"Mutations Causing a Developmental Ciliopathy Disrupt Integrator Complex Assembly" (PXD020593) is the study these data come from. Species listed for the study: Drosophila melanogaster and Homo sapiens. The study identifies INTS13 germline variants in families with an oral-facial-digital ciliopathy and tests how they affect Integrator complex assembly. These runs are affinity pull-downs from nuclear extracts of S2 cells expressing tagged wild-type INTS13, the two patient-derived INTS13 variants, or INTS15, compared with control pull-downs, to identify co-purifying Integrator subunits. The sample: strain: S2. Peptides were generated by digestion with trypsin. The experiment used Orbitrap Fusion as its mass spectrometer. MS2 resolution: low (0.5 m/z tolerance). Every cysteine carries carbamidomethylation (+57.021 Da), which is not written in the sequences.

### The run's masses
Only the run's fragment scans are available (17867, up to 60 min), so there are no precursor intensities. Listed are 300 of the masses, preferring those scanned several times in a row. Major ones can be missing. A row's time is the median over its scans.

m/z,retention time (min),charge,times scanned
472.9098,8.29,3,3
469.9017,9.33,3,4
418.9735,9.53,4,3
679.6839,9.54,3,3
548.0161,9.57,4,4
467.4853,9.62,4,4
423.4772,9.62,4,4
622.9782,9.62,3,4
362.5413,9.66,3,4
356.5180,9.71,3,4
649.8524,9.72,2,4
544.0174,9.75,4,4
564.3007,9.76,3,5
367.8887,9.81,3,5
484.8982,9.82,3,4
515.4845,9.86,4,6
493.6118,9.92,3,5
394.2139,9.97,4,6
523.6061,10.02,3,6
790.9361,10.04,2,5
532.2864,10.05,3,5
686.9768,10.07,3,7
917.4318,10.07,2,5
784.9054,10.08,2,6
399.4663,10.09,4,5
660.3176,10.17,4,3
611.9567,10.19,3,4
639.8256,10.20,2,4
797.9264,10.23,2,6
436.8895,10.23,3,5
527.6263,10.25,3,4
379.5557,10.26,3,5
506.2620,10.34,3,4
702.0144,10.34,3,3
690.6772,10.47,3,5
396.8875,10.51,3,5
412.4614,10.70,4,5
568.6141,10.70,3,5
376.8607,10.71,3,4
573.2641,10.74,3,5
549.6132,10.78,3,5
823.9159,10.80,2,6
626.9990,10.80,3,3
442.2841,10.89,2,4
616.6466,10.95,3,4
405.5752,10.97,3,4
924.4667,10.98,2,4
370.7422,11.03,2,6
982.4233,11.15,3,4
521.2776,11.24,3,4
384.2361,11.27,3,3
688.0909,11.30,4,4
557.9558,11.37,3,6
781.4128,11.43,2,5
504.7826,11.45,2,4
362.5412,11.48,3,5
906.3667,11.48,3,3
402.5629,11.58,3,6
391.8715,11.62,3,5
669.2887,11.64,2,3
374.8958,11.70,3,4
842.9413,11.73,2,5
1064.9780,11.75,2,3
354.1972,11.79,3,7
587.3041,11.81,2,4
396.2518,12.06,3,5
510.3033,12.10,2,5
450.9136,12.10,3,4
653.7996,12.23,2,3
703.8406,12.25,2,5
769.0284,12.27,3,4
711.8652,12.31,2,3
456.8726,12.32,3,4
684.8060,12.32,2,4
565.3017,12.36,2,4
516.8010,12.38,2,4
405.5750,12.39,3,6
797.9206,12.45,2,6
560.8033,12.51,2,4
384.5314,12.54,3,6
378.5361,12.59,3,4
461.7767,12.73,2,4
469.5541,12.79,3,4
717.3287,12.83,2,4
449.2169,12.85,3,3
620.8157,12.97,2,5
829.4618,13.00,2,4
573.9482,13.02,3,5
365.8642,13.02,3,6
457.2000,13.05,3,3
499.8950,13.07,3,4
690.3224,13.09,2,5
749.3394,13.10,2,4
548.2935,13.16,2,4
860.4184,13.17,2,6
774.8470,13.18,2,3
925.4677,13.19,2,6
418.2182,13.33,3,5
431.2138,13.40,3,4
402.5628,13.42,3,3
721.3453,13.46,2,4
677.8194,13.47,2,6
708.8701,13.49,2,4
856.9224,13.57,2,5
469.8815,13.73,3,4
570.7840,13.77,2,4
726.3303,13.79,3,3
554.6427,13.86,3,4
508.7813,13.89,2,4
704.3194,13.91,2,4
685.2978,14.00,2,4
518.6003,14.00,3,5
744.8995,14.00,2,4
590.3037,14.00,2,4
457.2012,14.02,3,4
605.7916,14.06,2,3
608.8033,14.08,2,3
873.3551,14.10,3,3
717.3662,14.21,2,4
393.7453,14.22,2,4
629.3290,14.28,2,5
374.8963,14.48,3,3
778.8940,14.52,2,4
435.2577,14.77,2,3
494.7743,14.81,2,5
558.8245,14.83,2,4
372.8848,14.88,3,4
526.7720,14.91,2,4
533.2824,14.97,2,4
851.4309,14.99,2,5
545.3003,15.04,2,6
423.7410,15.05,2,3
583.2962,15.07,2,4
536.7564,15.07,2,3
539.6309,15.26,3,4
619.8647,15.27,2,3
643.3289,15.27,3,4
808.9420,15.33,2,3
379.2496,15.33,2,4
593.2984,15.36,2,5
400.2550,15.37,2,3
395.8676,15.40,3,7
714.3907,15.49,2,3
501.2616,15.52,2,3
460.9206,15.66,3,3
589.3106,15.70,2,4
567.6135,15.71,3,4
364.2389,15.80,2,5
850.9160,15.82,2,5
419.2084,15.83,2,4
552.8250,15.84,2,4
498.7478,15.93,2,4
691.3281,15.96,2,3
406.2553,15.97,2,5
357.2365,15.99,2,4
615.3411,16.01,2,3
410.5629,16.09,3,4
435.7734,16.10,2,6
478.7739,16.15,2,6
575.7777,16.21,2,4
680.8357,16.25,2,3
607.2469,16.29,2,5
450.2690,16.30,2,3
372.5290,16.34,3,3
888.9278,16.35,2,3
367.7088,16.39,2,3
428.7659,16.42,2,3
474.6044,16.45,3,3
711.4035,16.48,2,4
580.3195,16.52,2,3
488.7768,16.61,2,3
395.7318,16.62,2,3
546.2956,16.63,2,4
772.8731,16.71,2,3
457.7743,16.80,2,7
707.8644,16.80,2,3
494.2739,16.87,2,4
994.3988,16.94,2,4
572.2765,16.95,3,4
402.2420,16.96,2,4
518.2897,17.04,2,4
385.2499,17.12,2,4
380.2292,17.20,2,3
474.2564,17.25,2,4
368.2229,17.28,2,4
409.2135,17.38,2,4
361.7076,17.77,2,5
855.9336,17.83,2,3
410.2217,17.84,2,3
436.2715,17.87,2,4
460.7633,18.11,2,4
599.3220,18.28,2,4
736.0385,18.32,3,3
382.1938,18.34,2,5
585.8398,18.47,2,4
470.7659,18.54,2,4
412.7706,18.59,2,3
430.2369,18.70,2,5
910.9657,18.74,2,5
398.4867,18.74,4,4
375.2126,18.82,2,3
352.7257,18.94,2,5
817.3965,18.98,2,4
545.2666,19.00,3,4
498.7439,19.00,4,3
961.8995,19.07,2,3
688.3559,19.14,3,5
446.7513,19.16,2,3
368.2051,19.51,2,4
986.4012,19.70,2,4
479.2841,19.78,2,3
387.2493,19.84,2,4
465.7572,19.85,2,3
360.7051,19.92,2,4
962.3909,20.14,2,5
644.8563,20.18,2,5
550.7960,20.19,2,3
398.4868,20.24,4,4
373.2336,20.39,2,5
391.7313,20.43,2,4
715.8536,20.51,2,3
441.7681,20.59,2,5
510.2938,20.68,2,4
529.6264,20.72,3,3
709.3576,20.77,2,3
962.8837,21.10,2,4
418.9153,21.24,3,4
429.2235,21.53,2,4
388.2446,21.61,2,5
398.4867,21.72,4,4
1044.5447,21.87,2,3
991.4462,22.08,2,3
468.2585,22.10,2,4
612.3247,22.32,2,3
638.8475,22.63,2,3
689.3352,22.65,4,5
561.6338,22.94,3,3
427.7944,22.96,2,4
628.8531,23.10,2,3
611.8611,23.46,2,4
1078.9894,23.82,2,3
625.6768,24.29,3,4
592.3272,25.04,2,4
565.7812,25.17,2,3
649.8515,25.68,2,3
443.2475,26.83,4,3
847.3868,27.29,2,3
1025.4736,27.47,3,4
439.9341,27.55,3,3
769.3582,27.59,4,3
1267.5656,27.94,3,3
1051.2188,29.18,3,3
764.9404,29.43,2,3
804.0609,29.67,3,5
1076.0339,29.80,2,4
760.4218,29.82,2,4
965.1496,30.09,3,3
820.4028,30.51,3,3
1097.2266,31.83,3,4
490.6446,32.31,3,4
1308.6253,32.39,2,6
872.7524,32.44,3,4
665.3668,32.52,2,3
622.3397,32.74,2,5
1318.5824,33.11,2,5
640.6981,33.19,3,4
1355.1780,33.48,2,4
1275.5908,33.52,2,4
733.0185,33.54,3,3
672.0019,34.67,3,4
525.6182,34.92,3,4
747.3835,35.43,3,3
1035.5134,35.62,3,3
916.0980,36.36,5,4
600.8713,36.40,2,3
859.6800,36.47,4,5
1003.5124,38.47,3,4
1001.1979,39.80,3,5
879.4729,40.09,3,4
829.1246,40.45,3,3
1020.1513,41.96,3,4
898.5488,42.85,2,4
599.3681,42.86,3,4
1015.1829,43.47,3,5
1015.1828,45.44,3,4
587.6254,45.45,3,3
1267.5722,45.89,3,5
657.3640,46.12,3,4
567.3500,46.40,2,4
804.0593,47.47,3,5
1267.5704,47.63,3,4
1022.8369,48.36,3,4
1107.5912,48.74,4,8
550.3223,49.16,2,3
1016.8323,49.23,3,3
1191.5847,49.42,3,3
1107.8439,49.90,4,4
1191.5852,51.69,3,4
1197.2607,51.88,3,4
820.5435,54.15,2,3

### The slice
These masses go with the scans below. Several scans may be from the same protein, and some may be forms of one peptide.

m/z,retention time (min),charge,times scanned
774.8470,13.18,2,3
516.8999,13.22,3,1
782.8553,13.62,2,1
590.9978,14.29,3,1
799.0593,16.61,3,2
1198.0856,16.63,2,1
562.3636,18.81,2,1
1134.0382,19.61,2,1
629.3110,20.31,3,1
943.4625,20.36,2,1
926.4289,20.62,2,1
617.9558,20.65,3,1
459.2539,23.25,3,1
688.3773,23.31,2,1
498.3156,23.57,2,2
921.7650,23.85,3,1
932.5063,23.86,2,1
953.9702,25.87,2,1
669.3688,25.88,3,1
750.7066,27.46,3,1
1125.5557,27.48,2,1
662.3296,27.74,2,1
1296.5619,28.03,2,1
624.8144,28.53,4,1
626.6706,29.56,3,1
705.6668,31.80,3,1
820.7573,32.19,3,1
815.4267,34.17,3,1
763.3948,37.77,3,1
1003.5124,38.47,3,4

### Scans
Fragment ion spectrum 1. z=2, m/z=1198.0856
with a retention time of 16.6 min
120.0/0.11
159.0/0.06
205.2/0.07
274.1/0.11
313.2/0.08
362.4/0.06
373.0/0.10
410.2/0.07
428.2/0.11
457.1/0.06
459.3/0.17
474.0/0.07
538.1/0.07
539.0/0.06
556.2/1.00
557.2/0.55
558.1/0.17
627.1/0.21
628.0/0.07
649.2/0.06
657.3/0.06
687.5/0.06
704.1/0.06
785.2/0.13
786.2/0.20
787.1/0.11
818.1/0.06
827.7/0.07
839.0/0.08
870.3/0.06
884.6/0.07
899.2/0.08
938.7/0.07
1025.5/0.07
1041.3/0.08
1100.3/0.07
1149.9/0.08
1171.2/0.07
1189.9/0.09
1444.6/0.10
Ions assigned: 362.4 = y(3) +SKK; 459.3 = y(4) +P; 556.2 = y(5) +P; 627.1 = y(6) +A; 785.2 = y(8) +SA; 884.6 = y(9) +V; 205.2 = b(2) +GF; 274.1 = b(3)-H2O; 373.0 = b(4)-H2O; 704.1 = b(7)-H2O; 1189.9 = p-NH3²⁺; 120.0 = imm F; 628.0 = y(6) iso1
Plausible peptides:
  GFSVETTTEGTDSQAVSAAPPSKK - 90%
Source protein: Exosome complex exonuclease RRP44 (Dis3-RA, I1WYH0)

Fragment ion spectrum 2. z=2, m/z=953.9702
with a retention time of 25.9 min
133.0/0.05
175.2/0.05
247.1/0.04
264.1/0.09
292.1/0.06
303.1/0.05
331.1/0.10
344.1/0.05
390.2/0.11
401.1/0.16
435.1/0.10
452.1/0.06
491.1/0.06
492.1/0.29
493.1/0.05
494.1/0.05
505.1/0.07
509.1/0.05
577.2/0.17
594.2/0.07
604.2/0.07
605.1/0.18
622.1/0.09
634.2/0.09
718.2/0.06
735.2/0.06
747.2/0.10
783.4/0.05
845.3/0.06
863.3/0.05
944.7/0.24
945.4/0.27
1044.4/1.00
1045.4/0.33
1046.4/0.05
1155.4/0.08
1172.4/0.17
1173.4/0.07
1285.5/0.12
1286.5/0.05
Ions assigned: 175.2 = y(1) +R; 390.2 = y(3) +TN; 505.1 = y(4) +D; 634.2 = y(5) +E; 747.2 = y(6) +I; 1044.4 = y(9) +PSL; 1172.4 = y(10) +Q; 1285.5 = y(11) +L; 292.1 = b(2) +QY; 452.1 = b(3) +C; 509.1 = b(4) +G; 622.1 = b(5) +I; 735.2 = b(6) +L; 863.3 = b(7) +Q; 1155.4 = y(10)-NH3; 435.1 = b(3)-NH3; 491.1 = b(4)-H2O; 492.1 = b(4)-NH3; 604.2 = b(5)-H2O; 605.1 = b(5)-NH3; 718.2 = b(6)-NH3; 845.3 = b(7)-H2O; 264.1 = a(2); 594.2 = a(5); 944.7 = p-H2O²⁺; 493.1 = b(4)-NH3 iso1; 1045.4 = y(9) iso1; 1173.4 = y(10) iso1; 1286.5 = y(11) iso1
Plausible peptides:
  QYCGILQPSLIEDTNR - 99%
Source protein: Exosome complex exonuclease RRP44 (Dis3-RA, I1WYH0)

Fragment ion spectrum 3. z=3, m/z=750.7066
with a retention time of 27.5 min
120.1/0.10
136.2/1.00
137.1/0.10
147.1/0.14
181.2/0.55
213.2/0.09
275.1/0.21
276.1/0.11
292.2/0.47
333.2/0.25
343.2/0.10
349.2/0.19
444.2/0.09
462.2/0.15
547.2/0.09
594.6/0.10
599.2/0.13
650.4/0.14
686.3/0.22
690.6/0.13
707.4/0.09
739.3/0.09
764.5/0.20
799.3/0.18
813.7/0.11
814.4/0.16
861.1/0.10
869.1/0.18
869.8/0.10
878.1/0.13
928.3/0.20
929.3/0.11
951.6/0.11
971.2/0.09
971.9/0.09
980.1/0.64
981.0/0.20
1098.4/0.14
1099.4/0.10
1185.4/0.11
Ions assigned: 147.1 = y(1) +K; 462.2 = y(4) +SLD; 599.2 = y(5) +H; 686.3 = y(6) +S; 799.3 = y(7) +L; 928.3 = y(8) +E; 1098.4 = y(10) +GL; 1185.4 = y(11) +S; 650.4 = y(12)²⁺ +N; 707.4 = y(13)²⁺ +I; 764.5 = y(14)²⁺ +D; 814.4 = y(15)²⁺ +V; 878.1 = y(16)²⁺ +Q; 980.1 = y(18)²⁺ +GF; 292.2 = b(2) +YQ; 349.2 = b(3) +G; 444.2 = y(4)-H2O; 869.1 = y(16)-H2O²⁺; 971.2 = y(18)-H2O²⁺; 275.1 = b(2)-NH3; 951.6 = y(17)²⁺ or b(8); 120.1 = imm F; 136.2 = imm Y; 929.3 = y(8) iso1; 1099.4 = y(10) iso1
Plausible peptides:
  YQGFQVDINSGLELSHSLDK - 99%
Source protein: Exosome complex exonuclease RRP44 (Dis3-RA, I1WYH0)

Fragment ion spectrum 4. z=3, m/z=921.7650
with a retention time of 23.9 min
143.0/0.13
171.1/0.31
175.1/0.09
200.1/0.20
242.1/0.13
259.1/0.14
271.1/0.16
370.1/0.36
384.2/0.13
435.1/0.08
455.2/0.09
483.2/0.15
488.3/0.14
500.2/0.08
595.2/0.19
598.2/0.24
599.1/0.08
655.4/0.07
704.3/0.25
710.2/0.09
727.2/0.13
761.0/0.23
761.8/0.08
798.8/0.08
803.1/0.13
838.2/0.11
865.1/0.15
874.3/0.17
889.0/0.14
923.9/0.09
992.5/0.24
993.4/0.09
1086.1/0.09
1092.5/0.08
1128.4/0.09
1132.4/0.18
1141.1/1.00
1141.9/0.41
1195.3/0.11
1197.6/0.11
Ions assigned: -
Plausible peptides: unidentified

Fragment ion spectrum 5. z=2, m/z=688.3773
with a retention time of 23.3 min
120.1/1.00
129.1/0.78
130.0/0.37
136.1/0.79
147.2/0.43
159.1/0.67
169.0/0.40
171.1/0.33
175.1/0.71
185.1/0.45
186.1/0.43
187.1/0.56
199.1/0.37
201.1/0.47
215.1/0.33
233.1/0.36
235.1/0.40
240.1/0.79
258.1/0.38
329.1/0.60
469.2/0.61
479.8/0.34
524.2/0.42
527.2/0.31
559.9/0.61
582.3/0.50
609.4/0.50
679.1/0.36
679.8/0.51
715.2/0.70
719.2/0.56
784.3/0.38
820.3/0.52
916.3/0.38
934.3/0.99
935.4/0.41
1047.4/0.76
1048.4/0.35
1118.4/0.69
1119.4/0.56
Ions assigned: 175.1 = y(1) +R; 469.2 = y(3) +FF; 582.3 = y(4) +L; 719.2 = y(5) +H; 820.3 = y(6) +T; 934.3 = y(7) +N; 1047.4 = y(8) +L; 524.2 = y(8)²⁺; 1118.4 = y(9) +A; 559.9 = y(9)²⁺; 609.4 = y(10)²⁺ +V; 159.1 = b(2) +AS; 258.1 = b(3) +V; 329.1 = b(4) +A; 240.1 = b(3)-H2O; 679.1 = p-H2O²⁺; 120.1 = imm F; 935.4 = y(7) iso1; 1048.4 = y(8) iso1; 1119.4 = y(9) iso1
Plausible peptides:
  ASVALNTHLFFR - 99%
Source protein: Exosome complex exonuclease RRP44 (Dis3-RA, I1WYH0)

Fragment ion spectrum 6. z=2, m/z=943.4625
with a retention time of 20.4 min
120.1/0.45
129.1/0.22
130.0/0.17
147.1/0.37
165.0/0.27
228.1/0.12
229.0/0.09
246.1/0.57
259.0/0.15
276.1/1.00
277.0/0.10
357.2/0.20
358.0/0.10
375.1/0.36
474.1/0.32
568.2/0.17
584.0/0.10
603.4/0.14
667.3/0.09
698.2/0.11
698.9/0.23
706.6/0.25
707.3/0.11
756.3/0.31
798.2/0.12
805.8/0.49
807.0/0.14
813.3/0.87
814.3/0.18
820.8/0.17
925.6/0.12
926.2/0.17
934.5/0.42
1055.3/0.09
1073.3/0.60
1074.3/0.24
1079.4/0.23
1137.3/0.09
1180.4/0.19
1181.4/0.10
Ions assigned: 147.1 = y(1) +K; 246.1 = y(2) +V; 474.1 = y(4) +VE; 603.4 = y(5) +E; 813.3 = y(7) +PL; 1079.4 = y(9) +HE; 1180.4 = y(10) +T; 698.9 = y(12)²⁺ +SE; 805.8 = y(14)²⁺ +VD; 276.1 = b(2) +FQ; 1073.3 = b(9); 820.8 = b(14)²⁺; 129.1 = y(1)-H2O; 228.1 = y(2)-H2O; 259.0 = b(2)-NH3; 926.2 = b(8)-H2O; 1055.3 = b(9)-H2O; 357.2 = y(3)-H2O or b(3)-H2O; 375.1 = y(3) or b(3); 756.3 = y(13)²⁺ or b(13)²⁺; 934.5 = p-H2O²⁺; 814.3 = y(7) iso1; 1074.3 = b(9) iso1; 1181.4 = y(10) iso1
Plausible peptides:
  FQVDSETHEPLEVEVK - 99%
Source protein: Exosome complex exonuclease RRP44 (Dis3-RA, I1WYH0)

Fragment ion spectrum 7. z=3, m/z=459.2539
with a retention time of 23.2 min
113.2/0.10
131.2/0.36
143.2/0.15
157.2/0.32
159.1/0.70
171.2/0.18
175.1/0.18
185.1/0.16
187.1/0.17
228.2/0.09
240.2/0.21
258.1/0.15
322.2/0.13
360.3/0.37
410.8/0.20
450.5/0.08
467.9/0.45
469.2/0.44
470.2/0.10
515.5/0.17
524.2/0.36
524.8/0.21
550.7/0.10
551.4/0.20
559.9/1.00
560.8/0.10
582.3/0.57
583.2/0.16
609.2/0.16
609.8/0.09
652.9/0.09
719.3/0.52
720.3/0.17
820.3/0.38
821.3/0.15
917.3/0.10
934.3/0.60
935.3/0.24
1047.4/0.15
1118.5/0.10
The same neutral mass as scan 5, at another charge and at about the same time. Recurring here: scan 5's y(5), y(6), y(7), y(8), y(8)²⁺, y(9), y(9)²⁺ and y(10)²⁺.
Ions assigned: 175.1 = y(1) +R; 322.2 = y(2) +F; 469.2 = y(3) +F; 582.3 = y(4) +L; 719.3 = y(5) +H; 360.3 = y(5)²⁺; 820.3 = y(6) +T; 410.8 = y(6)²⁺; 934.3 = y(7) +N; 467.9 = y(7)²⁺; 1047.4 = y(8) +L; 524.2 = y(8)²⁺; 1118.5 = y(9) +A; 559.9 = y(9)²⁺; 609.2 = y(10)²⁺ +V; 652.9 = y(11)²⁺ +S; 159.1 = b(2) +AS; 258.1 = b(3) +V; 157.2 = y(1)-H2O; 917.3 = y(7)-NH3; 240.2 = b(3)-H2O; 131.2 = a(2); 470.2 = y(3) iso1; 583.2 = y(4) iso1; 720.3 = y(5) iso1; 821.3 = y(6) iso1; 935.3 = y(7) iso1
Plausible peptides:
  ASVALNTHLFFR - 99%
Source protein: Exosome complex exonuclease RRP44 (Dis3-RA, I1WYH0)

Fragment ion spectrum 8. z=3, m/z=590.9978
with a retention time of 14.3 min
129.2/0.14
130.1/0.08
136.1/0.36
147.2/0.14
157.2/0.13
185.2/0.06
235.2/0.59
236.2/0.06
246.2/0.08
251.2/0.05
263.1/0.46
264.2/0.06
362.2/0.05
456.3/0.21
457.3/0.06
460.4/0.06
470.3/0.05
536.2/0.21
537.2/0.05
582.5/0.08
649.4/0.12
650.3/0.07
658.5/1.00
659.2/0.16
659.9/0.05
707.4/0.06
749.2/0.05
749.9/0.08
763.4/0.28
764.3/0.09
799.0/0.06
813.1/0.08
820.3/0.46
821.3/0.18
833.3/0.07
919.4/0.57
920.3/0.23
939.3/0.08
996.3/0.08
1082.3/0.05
Ions assigned: 147.2 = y(1) +K; 246.2 = y(2) +V; 456.3 = y(4) +PL; 470.3 = b(8)²⁺; 658.5 = b(11)²⁺ +NFD; 763.4 = b(13)²⁺ +PL; 813.1 = b(14)²⁺ +V; 799.0 = y(14)-H2O²⁺; 649.4 = b(11)-H2O²⁺; 129.2 = a(1) or y(1)-H2O; 457.3 = y(4) iso1
Plausible peptides:
  RHPRPPPTNFDPLVK - 90%
Source protein: Exosome complex exonuclease RRP44 (Dis3-RA, I1WYH0)

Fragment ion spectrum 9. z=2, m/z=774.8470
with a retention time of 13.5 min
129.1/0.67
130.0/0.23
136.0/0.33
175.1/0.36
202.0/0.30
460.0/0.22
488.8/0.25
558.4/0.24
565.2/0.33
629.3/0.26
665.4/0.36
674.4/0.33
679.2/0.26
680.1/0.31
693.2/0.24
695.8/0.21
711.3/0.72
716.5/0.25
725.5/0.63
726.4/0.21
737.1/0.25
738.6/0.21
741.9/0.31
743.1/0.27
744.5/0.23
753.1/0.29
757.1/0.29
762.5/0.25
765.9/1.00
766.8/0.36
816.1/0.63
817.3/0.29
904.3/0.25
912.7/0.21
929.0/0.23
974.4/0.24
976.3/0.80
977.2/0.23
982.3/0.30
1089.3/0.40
Ions assigned: 175.1 = y(1) +R; 565.2 = y(4) +LNY; 679.2 = y(5) +N; 816.1 = y(6) +H; 976.3 = y(7) +C; 488.8 = y(7)²⁺; 1089.3 = y(8) +L; 674.4 = y(10)²⁺ +EE; 202.0 = b(2) +SN; 460.0 = b(4) +EE; 765.9 = p-H2O²⁺; 136.0 = imm Y; 817.3 = y(6) iso1; 977.2 = y(7) iso1
Plausible peptides:
  SNEELCHNLNYR - 99%
Source protein: Exosome complex exonuclease RRP44 (Dis3-RA, I1WYH0)

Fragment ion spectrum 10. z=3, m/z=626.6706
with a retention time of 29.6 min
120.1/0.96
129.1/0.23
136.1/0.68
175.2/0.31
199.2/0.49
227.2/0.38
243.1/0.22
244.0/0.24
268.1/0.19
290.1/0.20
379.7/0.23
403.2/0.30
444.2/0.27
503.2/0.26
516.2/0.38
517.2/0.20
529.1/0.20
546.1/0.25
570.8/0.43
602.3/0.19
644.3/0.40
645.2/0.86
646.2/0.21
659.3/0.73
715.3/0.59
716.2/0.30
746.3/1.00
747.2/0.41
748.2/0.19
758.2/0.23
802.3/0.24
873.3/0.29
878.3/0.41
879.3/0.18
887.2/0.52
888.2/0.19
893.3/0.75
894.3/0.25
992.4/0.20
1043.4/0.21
Ions assigned: 175.2 = y(1) +R; 290.1 = y(2) +D; 403.2 = y(3) +L; 516.2 = y(4) +L; 644.3 = y(5) +Q; 715.3 = y(6) +A; 878.3 = y(7) +Y; 227.2 = b(2) +LL; 199.2 = a(2); 136.1 = imm Y; 716.2 = y(6) iso1; 879.3 = y(7) iso1
Plausible peptides:
  LLAASIGADSTYAQLLDR - 90%
Source protein: Exosome complex exonuclease RRP44 (Dis3-RA, I1WYH0)

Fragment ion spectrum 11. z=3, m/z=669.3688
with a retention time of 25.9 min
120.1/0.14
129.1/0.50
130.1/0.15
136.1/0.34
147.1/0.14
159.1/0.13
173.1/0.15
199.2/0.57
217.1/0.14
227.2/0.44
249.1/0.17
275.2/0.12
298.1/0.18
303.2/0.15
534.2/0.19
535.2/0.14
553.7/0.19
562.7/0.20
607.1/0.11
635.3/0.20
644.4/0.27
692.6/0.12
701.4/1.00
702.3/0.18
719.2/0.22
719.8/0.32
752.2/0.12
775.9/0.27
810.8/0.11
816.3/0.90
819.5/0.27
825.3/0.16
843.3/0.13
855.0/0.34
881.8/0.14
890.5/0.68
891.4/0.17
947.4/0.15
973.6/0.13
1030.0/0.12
Compared with scan 10, the neutral mass is about 128.09 Da heavier. The peaks in common include scan 10's b(2). Shifted by that mass: scan 10's y(1) to 303.2 (y(2) here), y(4) to 644.4 (y(5) here).
Ions assigned: 147.1 = y(1) +K; 303.2 = y(2) +R; 644.4 = y(5) +LLD; 719.8 = y(13)²⁺; 775.9 = y(14)²⁺ +I; 819.5 = y(15)²⁺ +S; 855.0 = y(16)²⁺ +A; 890.5 = y(17)²⁺ +A; 947.4 = y(18)²⁺ +L; 227.2 = b(2) +LL; 298.1 = b(3) +A; 129.1 = y(1)-H2O; 199.2 = a(2); 843.3 = y(7) or b(17)-H2O²⁺; 136.1 = imm Y
Plausible peptides:
  LLAASIGADSTYAQLLDRK - 99%
Source protein: Exosome complex exonuclease RRP44 (Dis3-RA, I1WYH0)

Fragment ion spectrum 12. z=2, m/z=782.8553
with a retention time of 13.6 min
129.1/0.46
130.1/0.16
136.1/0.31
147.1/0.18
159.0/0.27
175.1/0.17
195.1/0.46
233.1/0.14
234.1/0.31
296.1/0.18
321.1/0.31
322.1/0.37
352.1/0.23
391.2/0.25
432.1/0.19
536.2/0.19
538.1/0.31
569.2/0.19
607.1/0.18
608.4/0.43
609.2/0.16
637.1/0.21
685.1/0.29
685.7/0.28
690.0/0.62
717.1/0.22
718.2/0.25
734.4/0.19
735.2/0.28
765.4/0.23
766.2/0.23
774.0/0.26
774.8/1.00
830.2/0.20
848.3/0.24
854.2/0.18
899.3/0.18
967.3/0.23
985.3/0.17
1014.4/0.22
Ions assigned: 147.1 = y(1) +K; 234.1 = y(2) +S; 321.1 = y(3) +S; 536.2 = y(5) +SQ; 607.1 = y(6) +A; 735.2 = y(7) +Q; 848.3 = y(8) +L; 985.3 = y(9) +H; 608.4 = y(11)²⁺ +DD; 690.0 = y(12)²⁺ +Y; 717.1 = b(5); 830.2 = b(6) +L; 432.1 = y(4)-NH3; 718.2 = y(7)-NH3; 322.1 = a(2); 774.0 = p-H2O²⁺; 774.8 = p-NH3²⁺; 136.1 = imm Y
Plausible peptides:
  WYDDHLQASQSSK - 99%
Source protein: Exosome complex exonuclease RRP44 (Dis3-RA, I1WYH0)

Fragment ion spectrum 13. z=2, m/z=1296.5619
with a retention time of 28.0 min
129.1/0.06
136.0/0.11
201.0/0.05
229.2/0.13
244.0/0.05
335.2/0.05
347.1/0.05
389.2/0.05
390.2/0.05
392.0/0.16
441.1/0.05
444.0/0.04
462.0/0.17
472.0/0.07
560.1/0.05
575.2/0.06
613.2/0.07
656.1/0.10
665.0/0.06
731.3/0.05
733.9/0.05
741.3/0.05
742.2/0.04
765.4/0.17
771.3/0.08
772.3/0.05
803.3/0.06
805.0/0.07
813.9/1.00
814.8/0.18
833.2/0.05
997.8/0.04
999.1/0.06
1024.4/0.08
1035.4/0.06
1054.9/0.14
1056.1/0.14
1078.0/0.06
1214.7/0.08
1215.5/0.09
Ions assigned: 335.2 = y(2) +CR; 472.0 = y(3) +H; 656.1 = y(5) +AL; 771.3 = y(6) +D; 1215.5 = y(10); 765.4 = y(13)²⁺ +PGC; 813.9 = y(14)²⁺ +P; 229.2 = b(2) +DL; 392.0 = b(3) +Y; 665.0 = b(5) +IC; 833.2 = b(7)-H2O; 201.0 = a(2); 1035.4 = a(9); 136.0 = imm Y; 772.3 = y(6) iso1
Plausible peptides:
  DLYICSVDPPGCTDIDDALHCR - 99%
Source protein: a variant or close relative of Exosome complex exonuclease RRP44 (Dis3-RA, I1WYH0)

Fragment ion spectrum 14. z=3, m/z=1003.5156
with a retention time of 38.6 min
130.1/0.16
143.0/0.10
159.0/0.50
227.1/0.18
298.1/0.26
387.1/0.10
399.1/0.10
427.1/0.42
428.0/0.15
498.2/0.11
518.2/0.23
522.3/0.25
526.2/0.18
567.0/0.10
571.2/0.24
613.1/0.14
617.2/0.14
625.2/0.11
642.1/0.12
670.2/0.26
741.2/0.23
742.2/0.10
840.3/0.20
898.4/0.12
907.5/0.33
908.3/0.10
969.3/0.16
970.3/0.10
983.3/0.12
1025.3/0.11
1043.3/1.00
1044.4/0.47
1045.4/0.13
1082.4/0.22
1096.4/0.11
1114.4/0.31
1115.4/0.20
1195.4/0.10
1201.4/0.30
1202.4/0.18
Ions assigned: 518.2 = y(4); 617.2 = y(5) +V; 1043.3 = y(9); 522.3 = y(9)²⁺; 1114.4 = y(10) +A; 1201.4 = y(11) +S; 907.5 = y(16)²⁺; 571.2 = b(6); 670.2 = b(7) +V; 741.2 = b(8) +A; 840.3 = b(9) +V; 969.3 = b(10) +E; 1082.4 = b(11) +L; 1195.4 = b(12) +L; 983.3 = b(19)²⁺; 387.1 = y(3)-H2O; 1025.3 = y(9)-H2O; 1096.4 = y(10)-H2O; 898.4 = y(16)-H2O²⁺; 143.0 = a(2); 159.0 = imm W; 742.2 = b(8) iso1; 970.3 = b(10) iso1; 1044.4 = y(9) iso1; 1115.4 = y(10) iso1; 1202.4 = y(11) iso1
Plausible peptides:
  AVDGDLVAVELLPEAEWSAPSEIVLEEK - 90%
Source protein: Exosome complex exonuclease RRP44 (Dis3-RA, I1WYH0)

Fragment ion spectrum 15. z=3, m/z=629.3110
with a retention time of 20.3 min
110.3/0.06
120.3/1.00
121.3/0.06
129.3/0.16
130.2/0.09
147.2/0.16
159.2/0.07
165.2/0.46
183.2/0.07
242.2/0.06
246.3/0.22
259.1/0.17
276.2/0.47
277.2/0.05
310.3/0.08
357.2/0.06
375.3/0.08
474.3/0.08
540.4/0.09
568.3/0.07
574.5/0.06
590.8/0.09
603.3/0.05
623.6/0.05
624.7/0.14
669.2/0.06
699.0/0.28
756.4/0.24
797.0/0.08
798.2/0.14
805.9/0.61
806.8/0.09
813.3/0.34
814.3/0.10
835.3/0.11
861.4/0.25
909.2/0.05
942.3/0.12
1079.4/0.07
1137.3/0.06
The same neutral mass as scan 6, at another charge and at about the same time. Recurring here: scan 6's b(2), y(1), y(2), y(4), y(5), y(7), y(12)²⁺ and y(14)²⁺.
Ions assigned: 147.2 = y(1) +K; 246.3 = y(2) +V; 474.3 = y(4) +VE; 603.3 = y(5) +E; 813.3 = y(7) +PL; 540.4 = y(9)²⁺ +HE; 590.8 = y(10)²⁺ +T; 699.0 = y(12)²⁺ +SE; 805.9 = y(14)²⁺ +VD; 276.2 = b(2) +FQ; 797.0 = y(14)-H2O²⁺; 259.1 = b(2)-NH3; 375.3 = y(3) or b(3); 756.4 = y(13)²⁺ or b(13)²⁺; 623.6 = p-H2O³⁺; 120.3 = imm F; 814.3 = y(7) iso1
Plausible peptides:
  FQVDSETHEPLEVEVK - 99%
Source protein: Exosome complex exonuclease RRP44 (Dis3-RA, I1WYH0)

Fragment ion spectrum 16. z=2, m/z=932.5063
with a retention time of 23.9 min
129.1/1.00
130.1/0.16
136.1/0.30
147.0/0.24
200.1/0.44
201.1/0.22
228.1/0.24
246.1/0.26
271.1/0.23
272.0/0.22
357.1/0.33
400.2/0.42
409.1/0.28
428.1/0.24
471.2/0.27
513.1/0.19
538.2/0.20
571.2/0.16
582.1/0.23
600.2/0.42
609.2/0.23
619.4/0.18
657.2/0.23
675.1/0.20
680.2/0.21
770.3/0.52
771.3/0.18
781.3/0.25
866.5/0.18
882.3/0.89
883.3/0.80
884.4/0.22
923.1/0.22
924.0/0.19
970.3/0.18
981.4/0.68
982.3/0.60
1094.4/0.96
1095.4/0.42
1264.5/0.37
Ions assigned: 147.0 = y(1) +K; 246.1 = y(2) +V; 409.1 = y(3) +Y; 538.2 = y(4) +E; 609.2 = y(5) +A; 680.2 = y(6) +A; 781.3 = y(7) +T; 882.3 = y(8) +T; 981.4 = y(9) +V; 1094.4 = y(10) +L; 1264.5 = y(12) +GI; 200.1 = b(2) +AK; 271.1 = b(3) +A; 400.2 = b(4) +E; 471.2 = b(5) +A; 600.2 = b(6) +E; 657.2 = b(7) +G; 770.3 = b(8) +I; 228.1 = y(2)-H2O; 582.1 = b(6)-H2O; 923.1 = p-H2O²⁺; 136.1 = imm Y; 771.3 = b(8) iso1; 1095.4 = y(10) iso1
Plausible peptides:
  AKAEAEGILVTTAAEYVK - 99%
Source protein: Exosome complex exonuclease RRP44 (Dis3-RA, I1WYH0)

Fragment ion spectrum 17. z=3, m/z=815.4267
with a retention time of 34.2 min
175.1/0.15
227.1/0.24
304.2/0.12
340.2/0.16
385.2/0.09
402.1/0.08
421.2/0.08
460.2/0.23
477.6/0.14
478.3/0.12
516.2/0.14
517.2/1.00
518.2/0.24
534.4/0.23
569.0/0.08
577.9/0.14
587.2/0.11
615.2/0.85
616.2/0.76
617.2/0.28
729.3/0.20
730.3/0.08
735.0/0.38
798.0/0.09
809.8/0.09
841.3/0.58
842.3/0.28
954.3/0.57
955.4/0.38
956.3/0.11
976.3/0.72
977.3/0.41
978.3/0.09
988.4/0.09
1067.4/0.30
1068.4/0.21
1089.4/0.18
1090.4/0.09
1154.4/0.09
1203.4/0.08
Ions assigned: 175.1 = y(1) +R; 304.2 = y(2) +E; 460.2 = y(4) +GV; 517.2 = y(5) +G; 616.2 = y(6) +V; 729.3 = y(7) +L; 976.3 = y(9) +CS; 1089.4 = y(10) +L; 1203.4 = y(11) +N; 385.2 = b(3) +RID; 516.2 = b(4) +M; 615.2 = b(5) +V; 841.3 = b(7) +PE; 421.2 = b(7)²⁺; 954.3 = b(8) +L; 477.6 = b(8)²⁺; 1067.4 = b(9) +L; 534.4 = b(9)²⁺; 1154.4 = b(10) +S; 577.9 = b(10)²⁺; 735.0 = b(13)²⁺ +SNL; 587.2 = a(5); 518.2 = y(5) iso1; 617.2 = y(6) iso1; 730.3 = y(7) iso1; 842.3 = b(7) iso1; 955.4 = b(8) iso1; 977.3 = y(9) iso1; 1068.4 = b(9) iso1; 1090.4 = y(10) iso1
Plausible peptides:
  RIDMVPELLSSNLCSLVGGVER - 99%
Source protein: Exosome complex exonuclease RRP44 (Dis3-RA, I1WYH0)

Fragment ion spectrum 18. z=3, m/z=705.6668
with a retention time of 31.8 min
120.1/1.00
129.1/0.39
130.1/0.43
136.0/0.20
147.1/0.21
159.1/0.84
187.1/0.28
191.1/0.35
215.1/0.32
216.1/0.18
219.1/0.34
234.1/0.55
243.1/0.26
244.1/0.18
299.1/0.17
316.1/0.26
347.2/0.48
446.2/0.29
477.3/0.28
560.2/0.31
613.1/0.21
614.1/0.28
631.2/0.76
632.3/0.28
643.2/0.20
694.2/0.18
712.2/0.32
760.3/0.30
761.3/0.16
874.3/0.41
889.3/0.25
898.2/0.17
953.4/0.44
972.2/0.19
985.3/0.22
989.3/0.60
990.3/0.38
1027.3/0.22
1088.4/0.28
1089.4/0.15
Ions assigned: 147.1 = y(1) +K; 234.1 = y(2) +S; 347.2 = y(3) +L; 446.2 = y(4) +V; 560.2 = y(5) +N; 631.2 = y(6) +A; 316.1 = y(6)²⁺; 760.3 = y(7) +E; 874.3 = y(8) +N; 989.3 = y(9) +D; 1088.4 = y(10) +V; 219.1 = b(2) +FA; 613.1 = b(5) +FSC; 712.2 = b(6) +V; 898.2 = b(7) +W; 1027.3 = b(8) +E; 985.3 = b(17)²⁺; 694.2 = b(6)-H2O; 191.1 = a(2); 120.1 = imm F; 159.1 = imm W; 632.3 = y(6) iso1; 761.3 = y(7) iso1; 990.3 = y(9) iso1; 1089.4 = y(10) iso1
Plausible peptides:
  FAFSCVWEVDNEANVLSK - 99%
Source protein: Exosome complex exonuclease RRP44 (Dis3-RA, I1WYH0)

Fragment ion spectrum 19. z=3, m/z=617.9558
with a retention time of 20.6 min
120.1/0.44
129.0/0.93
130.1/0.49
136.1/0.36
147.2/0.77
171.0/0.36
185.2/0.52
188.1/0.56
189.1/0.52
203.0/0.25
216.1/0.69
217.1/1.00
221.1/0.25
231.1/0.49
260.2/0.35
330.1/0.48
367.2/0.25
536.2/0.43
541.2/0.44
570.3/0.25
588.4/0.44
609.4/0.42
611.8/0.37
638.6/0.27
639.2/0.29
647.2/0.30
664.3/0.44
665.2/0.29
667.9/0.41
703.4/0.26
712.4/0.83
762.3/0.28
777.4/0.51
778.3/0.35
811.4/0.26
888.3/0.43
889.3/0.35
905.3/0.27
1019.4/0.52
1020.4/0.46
Ions assigned: 203.0 = y(3)²⁺ +TQR; 541.2 = y(4) +H; 588.4 = y(9)²⁺; 638.6 = y(10)²⁺ +T; 712.4 = y(11)²⁺ +F; 762.3 = y(12)²⁺ +V; 217.1 = b(2) +SE; 330.1 = b(3) +I; 703.4 = y(11)-H2O²⁺; 647.2 = b(11)-H2O²⁺; 120.1 = imm F
Plausible peptides:
  SEIVFTFNEEDHTQR - 99%
Source protein: Exosome complex exonuclease RRP44 (Dis3-RA, I1WYH0)

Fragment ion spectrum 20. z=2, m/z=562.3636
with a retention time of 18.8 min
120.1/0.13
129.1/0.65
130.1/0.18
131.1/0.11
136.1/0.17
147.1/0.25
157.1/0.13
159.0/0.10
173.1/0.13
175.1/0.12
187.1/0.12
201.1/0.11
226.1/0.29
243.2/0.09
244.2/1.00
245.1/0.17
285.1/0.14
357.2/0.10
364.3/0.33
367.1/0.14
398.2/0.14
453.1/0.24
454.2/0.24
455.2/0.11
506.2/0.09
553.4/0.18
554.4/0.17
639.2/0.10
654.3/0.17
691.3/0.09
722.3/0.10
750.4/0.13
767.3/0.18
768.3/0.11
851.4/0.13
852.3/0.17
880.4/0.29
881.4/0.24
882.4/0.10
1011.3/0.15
Ions assigned: 147.1 = y(1) +K; 244.2 = y(2) +P; 357.2 = y(3) +I; 285.1 = y(5)²⁺ +VL; 243.2 = b(2) +KN; 654.3 = b(6); 767.3 = b(7) +L; 880.4 = b(8) +I; 129.1 = y(1)-H2O; 453.1 = y(4)-NH3; 750.4 = b(7)-NH3; 226.1 = b(2)-NH3 or y(2)-H2O; 553.4 = p-H2O²⁺; 768.3 = b(7) iso1
Plausible peptides:
  KNALQVLIPK - 99%
Source protein: Exosome complex exonuclease RRP44 (Dis3-RA, I1WYH0)

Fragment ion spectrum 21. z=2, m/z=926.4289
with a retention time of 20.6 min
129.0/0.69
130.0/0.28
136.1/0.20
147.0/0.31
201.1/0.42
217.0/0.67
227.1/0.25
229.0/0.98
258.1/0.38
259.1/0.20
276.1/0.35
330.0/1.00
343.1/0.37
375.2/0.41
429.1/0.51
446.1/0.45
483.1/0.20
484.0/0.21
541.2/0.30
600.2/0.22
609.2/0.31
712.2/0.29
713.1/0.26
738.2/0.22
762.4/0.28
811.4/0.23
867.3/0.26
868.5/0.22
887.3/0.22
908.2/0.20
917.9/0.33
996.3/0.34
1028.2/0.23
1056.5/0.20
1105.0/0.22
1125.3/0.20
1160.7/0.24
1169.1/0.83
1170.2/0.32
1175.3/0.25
Same neutral mass as scan 19, at another charge and at about the same time. Recurring here: scan 19's b(2), b(3), y(4) and y(11)²⁺.
Ions assigned: 541.2 = y(4); 1028.2 = y(8); 1175.3 = y(9) +F; 712.2 = y(11)²⁺ +FT; 217.0 = b(2) +SE; 330.0 = b(3) +I; 429.1 = b(4) +V
Plausible peptides:
  SEIVFTFNEEDHTQR - 90%
Source protein: Exosome complex exonuclease RRP44 (Dis3-RA, I1WYH0)

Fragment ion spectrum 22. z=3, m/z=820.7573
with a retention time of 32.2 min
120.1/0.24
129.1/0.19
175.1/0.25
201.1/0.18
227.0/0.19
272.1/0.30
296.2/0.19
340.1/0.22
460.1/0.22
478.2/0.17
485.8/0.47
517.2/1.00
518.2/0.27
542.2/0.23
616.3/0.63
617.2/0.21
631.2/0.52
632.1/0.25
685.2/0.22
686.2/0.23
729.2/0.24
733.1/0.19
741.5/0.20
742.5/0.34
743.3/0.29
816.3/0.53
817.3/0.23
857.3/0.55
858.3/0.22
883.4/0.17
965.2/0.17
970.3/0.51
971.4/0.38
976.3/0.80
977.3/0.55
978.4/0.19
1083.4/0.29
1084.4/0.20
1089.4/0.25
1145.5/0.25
Against scan 17, the neutral mass is about 15.99 Da heavier. The peaks in common include that scan's y(1), y(4), y(5), y(6), y(7), y(9) and y(10). Moved by the same mass, divided by the ion's charge: that scan's b(5) to 631.2, b(7) to 857.3, b(8) to 970.3, b(8)²⁺ to 485.8, b(9) to 1083.4.
Ions assigned: 175.1 = y(1) +R; 460.1 = y(4) +GVE; 517.2 = y(5) +G; 616.3 = y(6) +V; 729.2 = y(7) +L; 816.3 = y(8) +S; 976.3 = y(9) +C; 1089.4 = y(10) +L; 965.2 = y(18)²⁺; 631.2 = b(5); 857.3 = b(7) +PE; 970.3 = b(8) +L; 485.8 = b(8)²⁺; 1083.4 = b(9) +L; 542.2 = b(9)²⁺; 686.2 = b(12)²⁺ +SSN; 742.5 = b(13)²⁺ +L; 518.2 = y(5) iso1; 617.2 = y(6) iso1; 632.1 = b(5) iso1; 817.3 = y(8) iso1; 858.3 = b(7) iso1; 971.4 = b(8) iso1; 977.3 = y(9) iso1; 1084.4 = b(9) iso1
Plausible peptides:
  RIDM[+15.9949]VPELLSSNLCSLVGGVER - 99%
Source protein: Exosome complex exonuclease RRP44 (Dis3-RA, I1WYH0)

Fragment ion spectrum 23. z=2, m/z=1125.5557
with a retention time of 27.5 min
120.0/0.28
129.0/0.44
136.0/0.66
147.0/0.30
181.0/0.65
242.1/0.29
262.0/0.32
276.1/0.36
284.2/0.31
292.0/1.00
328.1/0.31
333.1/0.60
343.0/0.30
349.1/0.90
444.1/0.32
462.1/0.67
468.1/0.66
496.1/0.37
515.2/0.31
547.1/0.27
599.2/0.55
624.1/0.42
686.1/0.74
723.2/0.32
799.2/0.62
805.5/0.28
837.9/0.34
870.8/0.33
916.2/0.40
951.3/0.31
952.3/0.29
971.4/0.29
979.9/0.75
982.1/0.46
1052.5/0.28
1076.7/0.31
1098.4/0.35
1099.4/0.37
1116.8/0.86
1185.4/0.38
The same neutral mass as scan 3, at another charge and at about the same time. Shared peaks include that scan's y(1), y(4), y(5), y(6), y(7), y(10), y(11) and y(18)²⁺.
Ions assigned: 147.0 = y(1) +K; 262.0 = y(2) +D; 462.1 = y(4) +SL; 599.2 = y(5) +H; 686.1 = y(6) +S; 799.2 = y(7) +L; 1098.4 = y(10) +GLE; 1185.4 = y(11) +S; 979.9 = y(18)²⁺; 292.0 = b(2) +YQ; 349.1 = b(3) +G; 496.1 = b(4) +F; 624.1 = b(5) +Q; 723.2 = b(6) +V; 951.3 = b(8) +DI; 1052.5 = b(19)²⁺; 129.0 = y(1)-H2O; 971.4 = y(18)-H2O²⁺ or y(18)-NH3²⁺; 1116.8 = p-H2O²⁺; 120.0 = imm F
Plausible peptides:
  YQGFQVDINSGLELSHSLDK - 99%
Source protein: Exosome complex exonuclease RRP44 (Dis3-RA, I1WYH0)

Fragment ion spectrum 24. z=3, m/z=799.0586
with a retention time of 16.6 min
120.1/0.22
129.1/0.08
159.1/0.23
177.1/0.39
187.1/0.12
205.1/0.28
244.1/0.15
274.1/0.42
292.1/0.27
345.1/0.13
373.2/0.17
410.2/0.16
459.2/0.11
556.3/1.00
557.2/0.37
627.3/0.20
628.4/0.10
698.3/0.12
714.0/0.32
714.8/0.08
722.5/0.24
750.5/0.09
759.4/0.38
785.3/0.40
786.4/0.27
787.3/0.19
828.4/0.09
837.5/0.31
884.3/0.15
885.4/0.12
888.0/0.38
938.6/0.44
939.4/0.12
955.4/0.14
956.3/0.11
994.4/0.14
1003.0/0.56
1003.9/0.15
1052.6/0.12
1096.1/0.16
The same neutral mass as scan 1, in a different charge state and at about the same time. The peaks in common include that scan's b(2), y(4), y(5), y(6), y(8) and y(9).
Ions assigned: 459.2 = y(4); 556.3 = y(5) +P; 627.3 = y(6) +A; 698.3 = y(7) +A; 785.3 = y(8) +S; 884.3 = y(9) +V; 955.4 = y(10) +A; 722.5 = y(15)²⁺; 837.5 = y(17)²⁺ +TE; 888.0 = y(18)²⁺ +T; 938.6 = y(19)²⁺ +T; 1003.0 = y(20)²⁺ +E; 1052.6 = y(21)²⁺ +V; 1096.1 = y(22)²⁺ +S; 205.1 = b(2) +GF; 292.1 = b(3) +S; 129.1 = y(1)-H2O; 345.1 = y(3)-NH3; 828.4 = y(17)-H2O²⁺; 187.1 = b(2)-H2O; 274.1 = b(3)-H2O; 373.2 = b(4)-H2O; 177.1 = a(2); 120.1 = imm F; 557.2 = y(5) iso1; 628.4 = y(6) iso1; 956.3 = y(10) iso1
Plausible peptides:
  GFSVETTTEGTDSQAVSAAPPSKK - 99%
Source protein: Exosome complex exonuclease RRP44 (Dis3-RA, I1WYH0)

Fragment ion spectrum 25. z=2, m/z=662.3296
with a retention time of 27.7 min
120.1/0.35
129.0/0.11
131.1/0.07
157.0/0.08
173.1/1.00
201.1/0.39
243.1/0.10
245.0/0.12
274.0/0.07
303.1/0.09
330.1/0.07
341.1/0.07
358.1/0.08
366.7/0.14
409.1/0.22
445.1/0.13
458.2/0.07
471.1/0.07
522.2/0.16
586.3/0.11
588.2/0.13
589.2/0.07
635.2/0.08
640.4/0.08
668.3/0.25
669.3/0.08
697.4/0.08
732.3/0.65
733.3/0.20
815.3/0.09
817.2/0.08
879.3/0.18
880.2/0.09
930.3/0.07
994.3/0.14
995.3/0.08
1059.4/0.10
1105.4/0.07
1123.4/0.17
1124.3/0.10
Ions assigned: 409.1 = y(3) +M[+15.9949]DK; 522.2 = y(4) +L; 635.2 = y(5) +L; 732.3 = y(6) +P; 366.7 = y(6)²⁺; 879.3 = y(7) +F; 994.3 = y(8) +D; 1123.4 = y(9) +E; 201.1 = b(2) +SL; 330.1 = b(3) +E; 445.1 = b(4) +D; 129.0 = y(1)-H2O; 245.0 = y(2)-NH3; 1105.4 = y(9)-H2O; 173.1 = a(2); 120.1 = imm F; 733.3 = y(6) iso1; 880.2 = y(7) iso1; 995.3 = y(8) iso1; 1124.3 = y(9) iso1
Plausible peptides:
  SLEDFPLLM[+15.9949]DK - 99%
Source protein: Exosome complex exonuclease RRP44 (Dis3-RA, I1WYH0)

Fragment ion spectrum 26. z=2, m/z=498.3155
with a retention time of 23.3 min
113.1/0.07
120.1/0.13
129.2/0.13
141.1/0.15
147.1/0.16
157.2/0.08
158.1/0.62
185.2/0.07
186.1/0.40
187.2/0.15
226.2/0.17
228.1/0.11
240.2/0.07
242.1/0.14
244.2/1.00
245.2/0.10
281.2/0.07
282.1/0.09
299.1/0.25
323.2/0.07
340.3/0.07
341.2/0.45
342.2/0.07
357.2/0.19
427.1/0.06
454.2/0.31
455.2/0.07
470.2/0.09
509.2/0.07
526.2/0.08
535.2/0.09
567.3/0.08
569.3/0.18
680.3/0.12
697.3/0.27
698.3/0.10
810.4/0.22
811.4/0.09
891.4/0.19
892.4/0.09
Against scan 20, the neutral mass is about 128.10 Da lighter. The peaks in common include that scan's y(1), y(2) and y(3). Shifted by that mass: that scan's b(6) to 526.2 (b(5) here).
Ions assigned: 147.1 = y(1) +K; 244.2 = y(2) +P; 357.2 = y(3) +I; 470.2 = y(4) +L; 569.3 = y(5) +V; 697.3 = y(6) +Q; 810.4 = y(7) +L; 186.1 = b(2) +NA; 299.1 = b(3) +L; 427.1 = b(4) +Q; 526.2 = b(5) +V; 129.2 = y(1)-H2O; 226.2 = y(2)-H2O; 340.3 = y(3)-NH3; 281.2 = b(3)-H2O; 282.1 = b(3)-NH3; 509.2 = b(5)-NH3; 158.1 = a(2); 698.3 = y(6) iso1; 811.4 = y(7) iso1
Plausible peptides:
  NALQVLIPK - 99%
Source protein: Exosome complex exonuclease RRP44 (Dis3-RA, I1WYH0)

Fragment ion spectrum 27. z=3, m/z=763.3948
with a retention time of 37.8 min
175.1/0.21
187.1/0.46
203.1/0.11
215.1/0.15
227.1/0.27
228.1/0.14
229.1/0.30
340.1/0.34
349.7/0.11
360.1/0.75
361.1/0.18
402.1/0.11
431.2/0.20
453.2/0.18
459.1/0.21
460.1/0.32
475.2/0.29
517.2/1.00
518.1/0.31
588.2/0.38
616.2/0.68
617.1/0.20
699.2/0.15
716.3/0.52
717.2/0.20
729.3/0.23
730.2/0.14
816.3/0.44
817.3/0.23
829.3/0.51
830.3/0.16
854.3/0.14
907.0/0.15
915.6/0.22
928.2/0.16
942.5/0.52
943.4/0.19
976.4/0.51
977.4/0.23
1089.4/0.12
Against scan 17, this peptide measures about 156.10 Da lighter. The peaks in common include scan 17's y(1), y(4), y(5), y(6), y(7), y(9) and y(10). Moved by the same mass: that scan's b(3) to 229.1 (b(2) here), b(4) to 360.1 (b(3) here), b(5) to 459.1 (b(4) here).
Ions assigned: 175.1 = y(1) +R; 460.1 = y(4) +GVE; 517.2 = y(5) +G; 616.2 = y(6) +V; 729.3 = y(7) +L; 816.3 = y(8) +S; 976.4 = y(9) +C; 1089.4 = y(10) +L; 915.6 = y(17)²⁺; 229.1 = b(2) +ID; 360.1 = b(3) +M; 459.1 = b(4) +V; 361.1 = b(3) iso1; 518.1 = y(5) iso1; 617.1 = y(6) iso1; 730.2 = y(7) iso1; 817.3 = y(8) iso1; 977.4 = y(9) iso1
Plausible peptides:
  IDMVPELLSSNLCSLVGGVER - 99%
Source protein: Exosome complex exonuclease RRP44 (Dis3-RA, I1WYH0)

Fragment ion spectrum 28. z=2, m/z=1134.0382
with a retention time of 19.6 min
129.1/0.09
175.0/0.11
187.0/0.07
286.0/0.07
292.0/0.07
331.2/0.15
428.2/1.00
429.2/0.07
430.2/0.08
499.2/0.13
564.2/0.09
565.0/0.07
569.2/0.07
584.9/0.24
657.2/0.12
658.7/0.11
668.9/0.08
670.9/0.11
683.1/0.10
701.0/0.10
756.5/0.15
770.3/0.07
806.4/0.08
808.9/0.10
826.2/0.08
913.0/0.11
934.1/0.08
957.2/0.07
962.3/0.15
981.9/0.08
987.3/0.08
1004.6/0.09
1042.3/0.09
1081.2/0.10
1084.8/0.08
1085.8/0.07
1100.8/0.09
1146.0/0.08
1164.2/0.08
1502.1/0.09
Relative to scan 24, the neutral mass is about 128.09 Da lighter. The peaks in common include that scan's b(3). Shifted by that mass: scan 24's y(4) to 331.2 (y(3) here), y(5) to 428.2 (y(4) here), y(6) to 499.2 (y(5) here), y(8) to 657.2 (y(7) here), y(9) to 756.5 (y(8) here).
Ions assigned: 331.2 = y(3) +PSK; 428.2 = y(4) +P; 499.2 = y(5) +A; 657.2 = y(7) +SA; 756.5 = y(8) +V; 1042.3 = y(11) +SQA; 658.7 = y(14)²⁺ +GTD; 292.0 = b(3) +GFS; 129.1 = y(1)-H2O; 187.0 = b(2)-H2O; 934.1 = b(9)-H2O; 429.2 = y(4) iso1
Plausible peptides:
  GFSVETTTEGTDSQAVSAAPPSK - 90%
Source protein: Exosome complex exonuclease RRP44 (Dis3-RA, I1WYH0)

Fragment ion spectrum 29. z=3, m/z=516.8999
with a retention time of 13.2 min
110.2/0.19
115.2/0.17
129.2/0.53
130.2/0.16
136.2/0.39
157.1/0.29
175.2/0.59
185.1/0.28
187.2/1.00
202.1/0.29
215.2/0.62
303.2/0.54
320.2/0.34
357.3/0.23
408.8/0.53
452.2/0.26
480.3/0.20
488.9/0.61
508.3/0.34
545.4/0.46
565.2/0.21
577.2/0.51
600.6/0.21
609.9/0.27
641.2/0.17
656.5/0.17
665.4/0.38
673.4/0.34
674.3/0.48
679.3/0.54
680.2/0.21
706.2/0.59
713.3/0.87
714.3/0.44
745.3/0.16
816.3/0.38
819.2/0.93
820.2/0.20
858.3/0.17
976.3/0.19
The same neutral mass as scan 9, at another charge and at about the same time. The peaks in common include scan 9's b(2), y(1), y(4), y(5), y(6), y(7), y(7)²⁺ and y(10)²⁺.
Ions assigned: 175.2 = y(1) +R; 452.2 = y(3) +NY; 565.2 = y(4) +L; 679.3 = y(5) +N; 816.3 = y(6) +H; 408.8 = y(6)²⁺; 976.3 = y(7) +C; 488.9 = y(7)²⁺; 545.4 = y(8)²⁺ +L; 609.9 = y(9)²⁺ +E; 674.3 = y(10)²⁺ +E; 202.1 = b(2) +SN; 157.1 = y(1)-H2O; 320.2 = y(2)-H2O; 185.1 = b(2)-NH3; 303.2 = a(3); 110.2 = imm H; 136.2 = imm Y; 680.2 = y(5) iso1
Plausible peptides:
  SNEELCHNLNYR - 99%
Source protein: Exosome complex exonuclease RRP44 (Dis3-RA, I1WYH0)

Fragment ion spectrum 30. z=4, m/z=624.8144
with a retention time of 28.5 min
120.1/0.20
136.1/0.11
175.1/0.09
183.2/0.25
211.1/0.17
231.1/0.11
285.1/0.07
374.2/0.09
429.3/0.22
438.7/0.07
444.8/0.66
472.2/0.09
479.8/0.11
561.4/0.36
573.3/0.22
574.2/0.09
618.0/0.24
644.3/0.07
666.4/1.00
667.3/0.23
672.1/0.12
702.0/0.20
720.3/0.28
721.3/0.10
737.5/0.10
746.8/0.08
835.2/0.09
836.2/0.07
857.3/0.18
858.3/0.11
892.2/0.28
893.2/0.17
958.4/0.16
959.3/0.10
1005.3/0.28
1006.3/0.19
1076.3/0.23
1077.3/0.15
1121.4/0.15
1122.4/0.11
Ions assigned: 472.2 = y(4); 573.3 = y(5) +T; 720.3 = y(6) +F; 857.3 = y(7) +H; 429.3 = y(7)²⁺; 958.4 = y(8) +T; 479.8 = y(8)²⁺; 1121.4 = y(9) +Y; 561.4 = y(9)²⁺; 618.0 = y(10)²⁺ +I; 666.4 = y(11)²⁺ +P; 444.8 = y(11)³⁺; 702.0 = y(12)²⁺ +A; 737.5 = y(13)²⁺ +A; 746.8 = y(19)³⁺; 672.1 = b(5)-H2O; 835.2 = b(6)-H2O; 892.2 = b(7)-H2O; 1005.3 = b(8)-H2O; 1076.3 = b(9)-H2O; 231.1 = a(2); 136.1 = imm Y; 574.2 = y(5) iso1; 721.3 = y(6) iso1; 858.3 = y(7) iso1; 893.2 = b(7)-H2O iso1; 959.3 = y(8) iso1; 1006.3 = b(8)-H2O iso1; 1077.3 = b(9)-H2O iso1; 1122.4 = y(9) iso1
Plausible peptides:
  EEFFHYGLAAPIYTHFTSPIR - 99%
Source protein: Exosome complex exonuclease RRP44 (Dis3-RA, I1WYH0)

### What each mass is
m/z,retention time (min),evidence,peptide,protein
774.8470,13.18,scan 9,SNEELCHNLNYR,Dis3-RA
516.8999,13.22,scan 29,SNEELCHNLNYR,Dis3-RA
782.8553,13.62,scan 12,WYDDHLQASQSSK,Dis3-RA
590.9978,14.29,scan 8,RHPRPPPTNFDPLVK,Dis3-RA
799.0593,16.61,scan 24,GFSVETTTEGTDSQAVSAAPPSKK,Dis3-RA
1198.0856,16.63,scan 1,GFSVETTTEGTDSQAVSAAPPSKK,Dis3-RA
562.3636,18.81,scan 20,KNALQVLIPK,Dis3-RA
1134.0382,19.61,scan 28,GFSVETTTEGTDSQAVSAAPPSK,Dis3-RA
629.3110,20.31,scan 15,FQVDSETHEPLEVEVK,Dis3-RA
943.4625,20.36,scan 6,FQVDSETHEPLEVEVK,Dis3-RA
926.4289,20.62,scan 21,SEIVFTFNEEDHTQR,Dis3-RA
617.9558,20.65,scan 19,SEIVFTFNEEDHTQR,Dis3-RA
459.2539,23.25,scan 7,ASVALNTHLFFR,Dis3-RA
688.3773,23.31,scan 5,ASVALNTHLFFR,Dis3-RA
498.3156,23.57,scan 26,NALQVLIPK,Dis3-RA
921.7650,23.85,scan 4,unknown,-
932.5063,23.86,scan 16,AKAEAEGILVTTAAEYVK,Dis3-RA
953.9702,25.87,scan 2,QYCGILQPSLIEDTNR,Dis3-RA
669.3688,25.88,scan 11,LLAASIGADSTYAQLLDRK,Dis3-RA
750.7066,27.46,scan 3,YQGFQVDINSGLELSHSLDK,Dis3-RA
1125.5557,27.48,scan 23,YQGFQVDINSGLELSHSLDK,Dis3-RA
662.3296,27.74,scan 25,SLEDFPLLM[+15.9949]DK,Dis3-RA
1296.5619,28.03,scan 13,DLYICSVDPPGCTDIDDALHCR,a variant or close relative of Dis3-RA
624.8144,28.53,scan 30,EEFFHYGLAAPIYTHFTSPIR,Dis3-RA
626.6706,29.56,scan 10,LLAASIGADSTYAQLLDR,Dis3-RA
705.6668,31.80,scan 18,FAFSCVWEVDNEANVLSK,Dis3-RA
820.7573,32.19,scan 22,RIDM[+15.9949]VPELLSSNLCSLVGGVER,Dis3-RA
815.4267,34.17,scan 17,RIDMVPELLSSNLCSLVGGVER,Dis3-RA
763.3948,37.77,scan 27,IDMVPELLSSNLCSLVGGVER,Dis3-RA
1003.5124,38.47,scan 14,AVDGDLVAVELLPEAEWSAPSEIVLEEK,Dis3-RA

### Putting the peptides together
- Scans 1, 2, 3, 5, 6, 7, 8, 9, 10, 11, 12, 13, 14, 15, 16, 17, 18, 19, 20, 21, 22, 23, 24, 25, 26, 27, 28, 29 and 30: 22 peptides of Exosome complex exonuclease RRP44 (Dis3-RA, I1WYH0) or of its close relatives.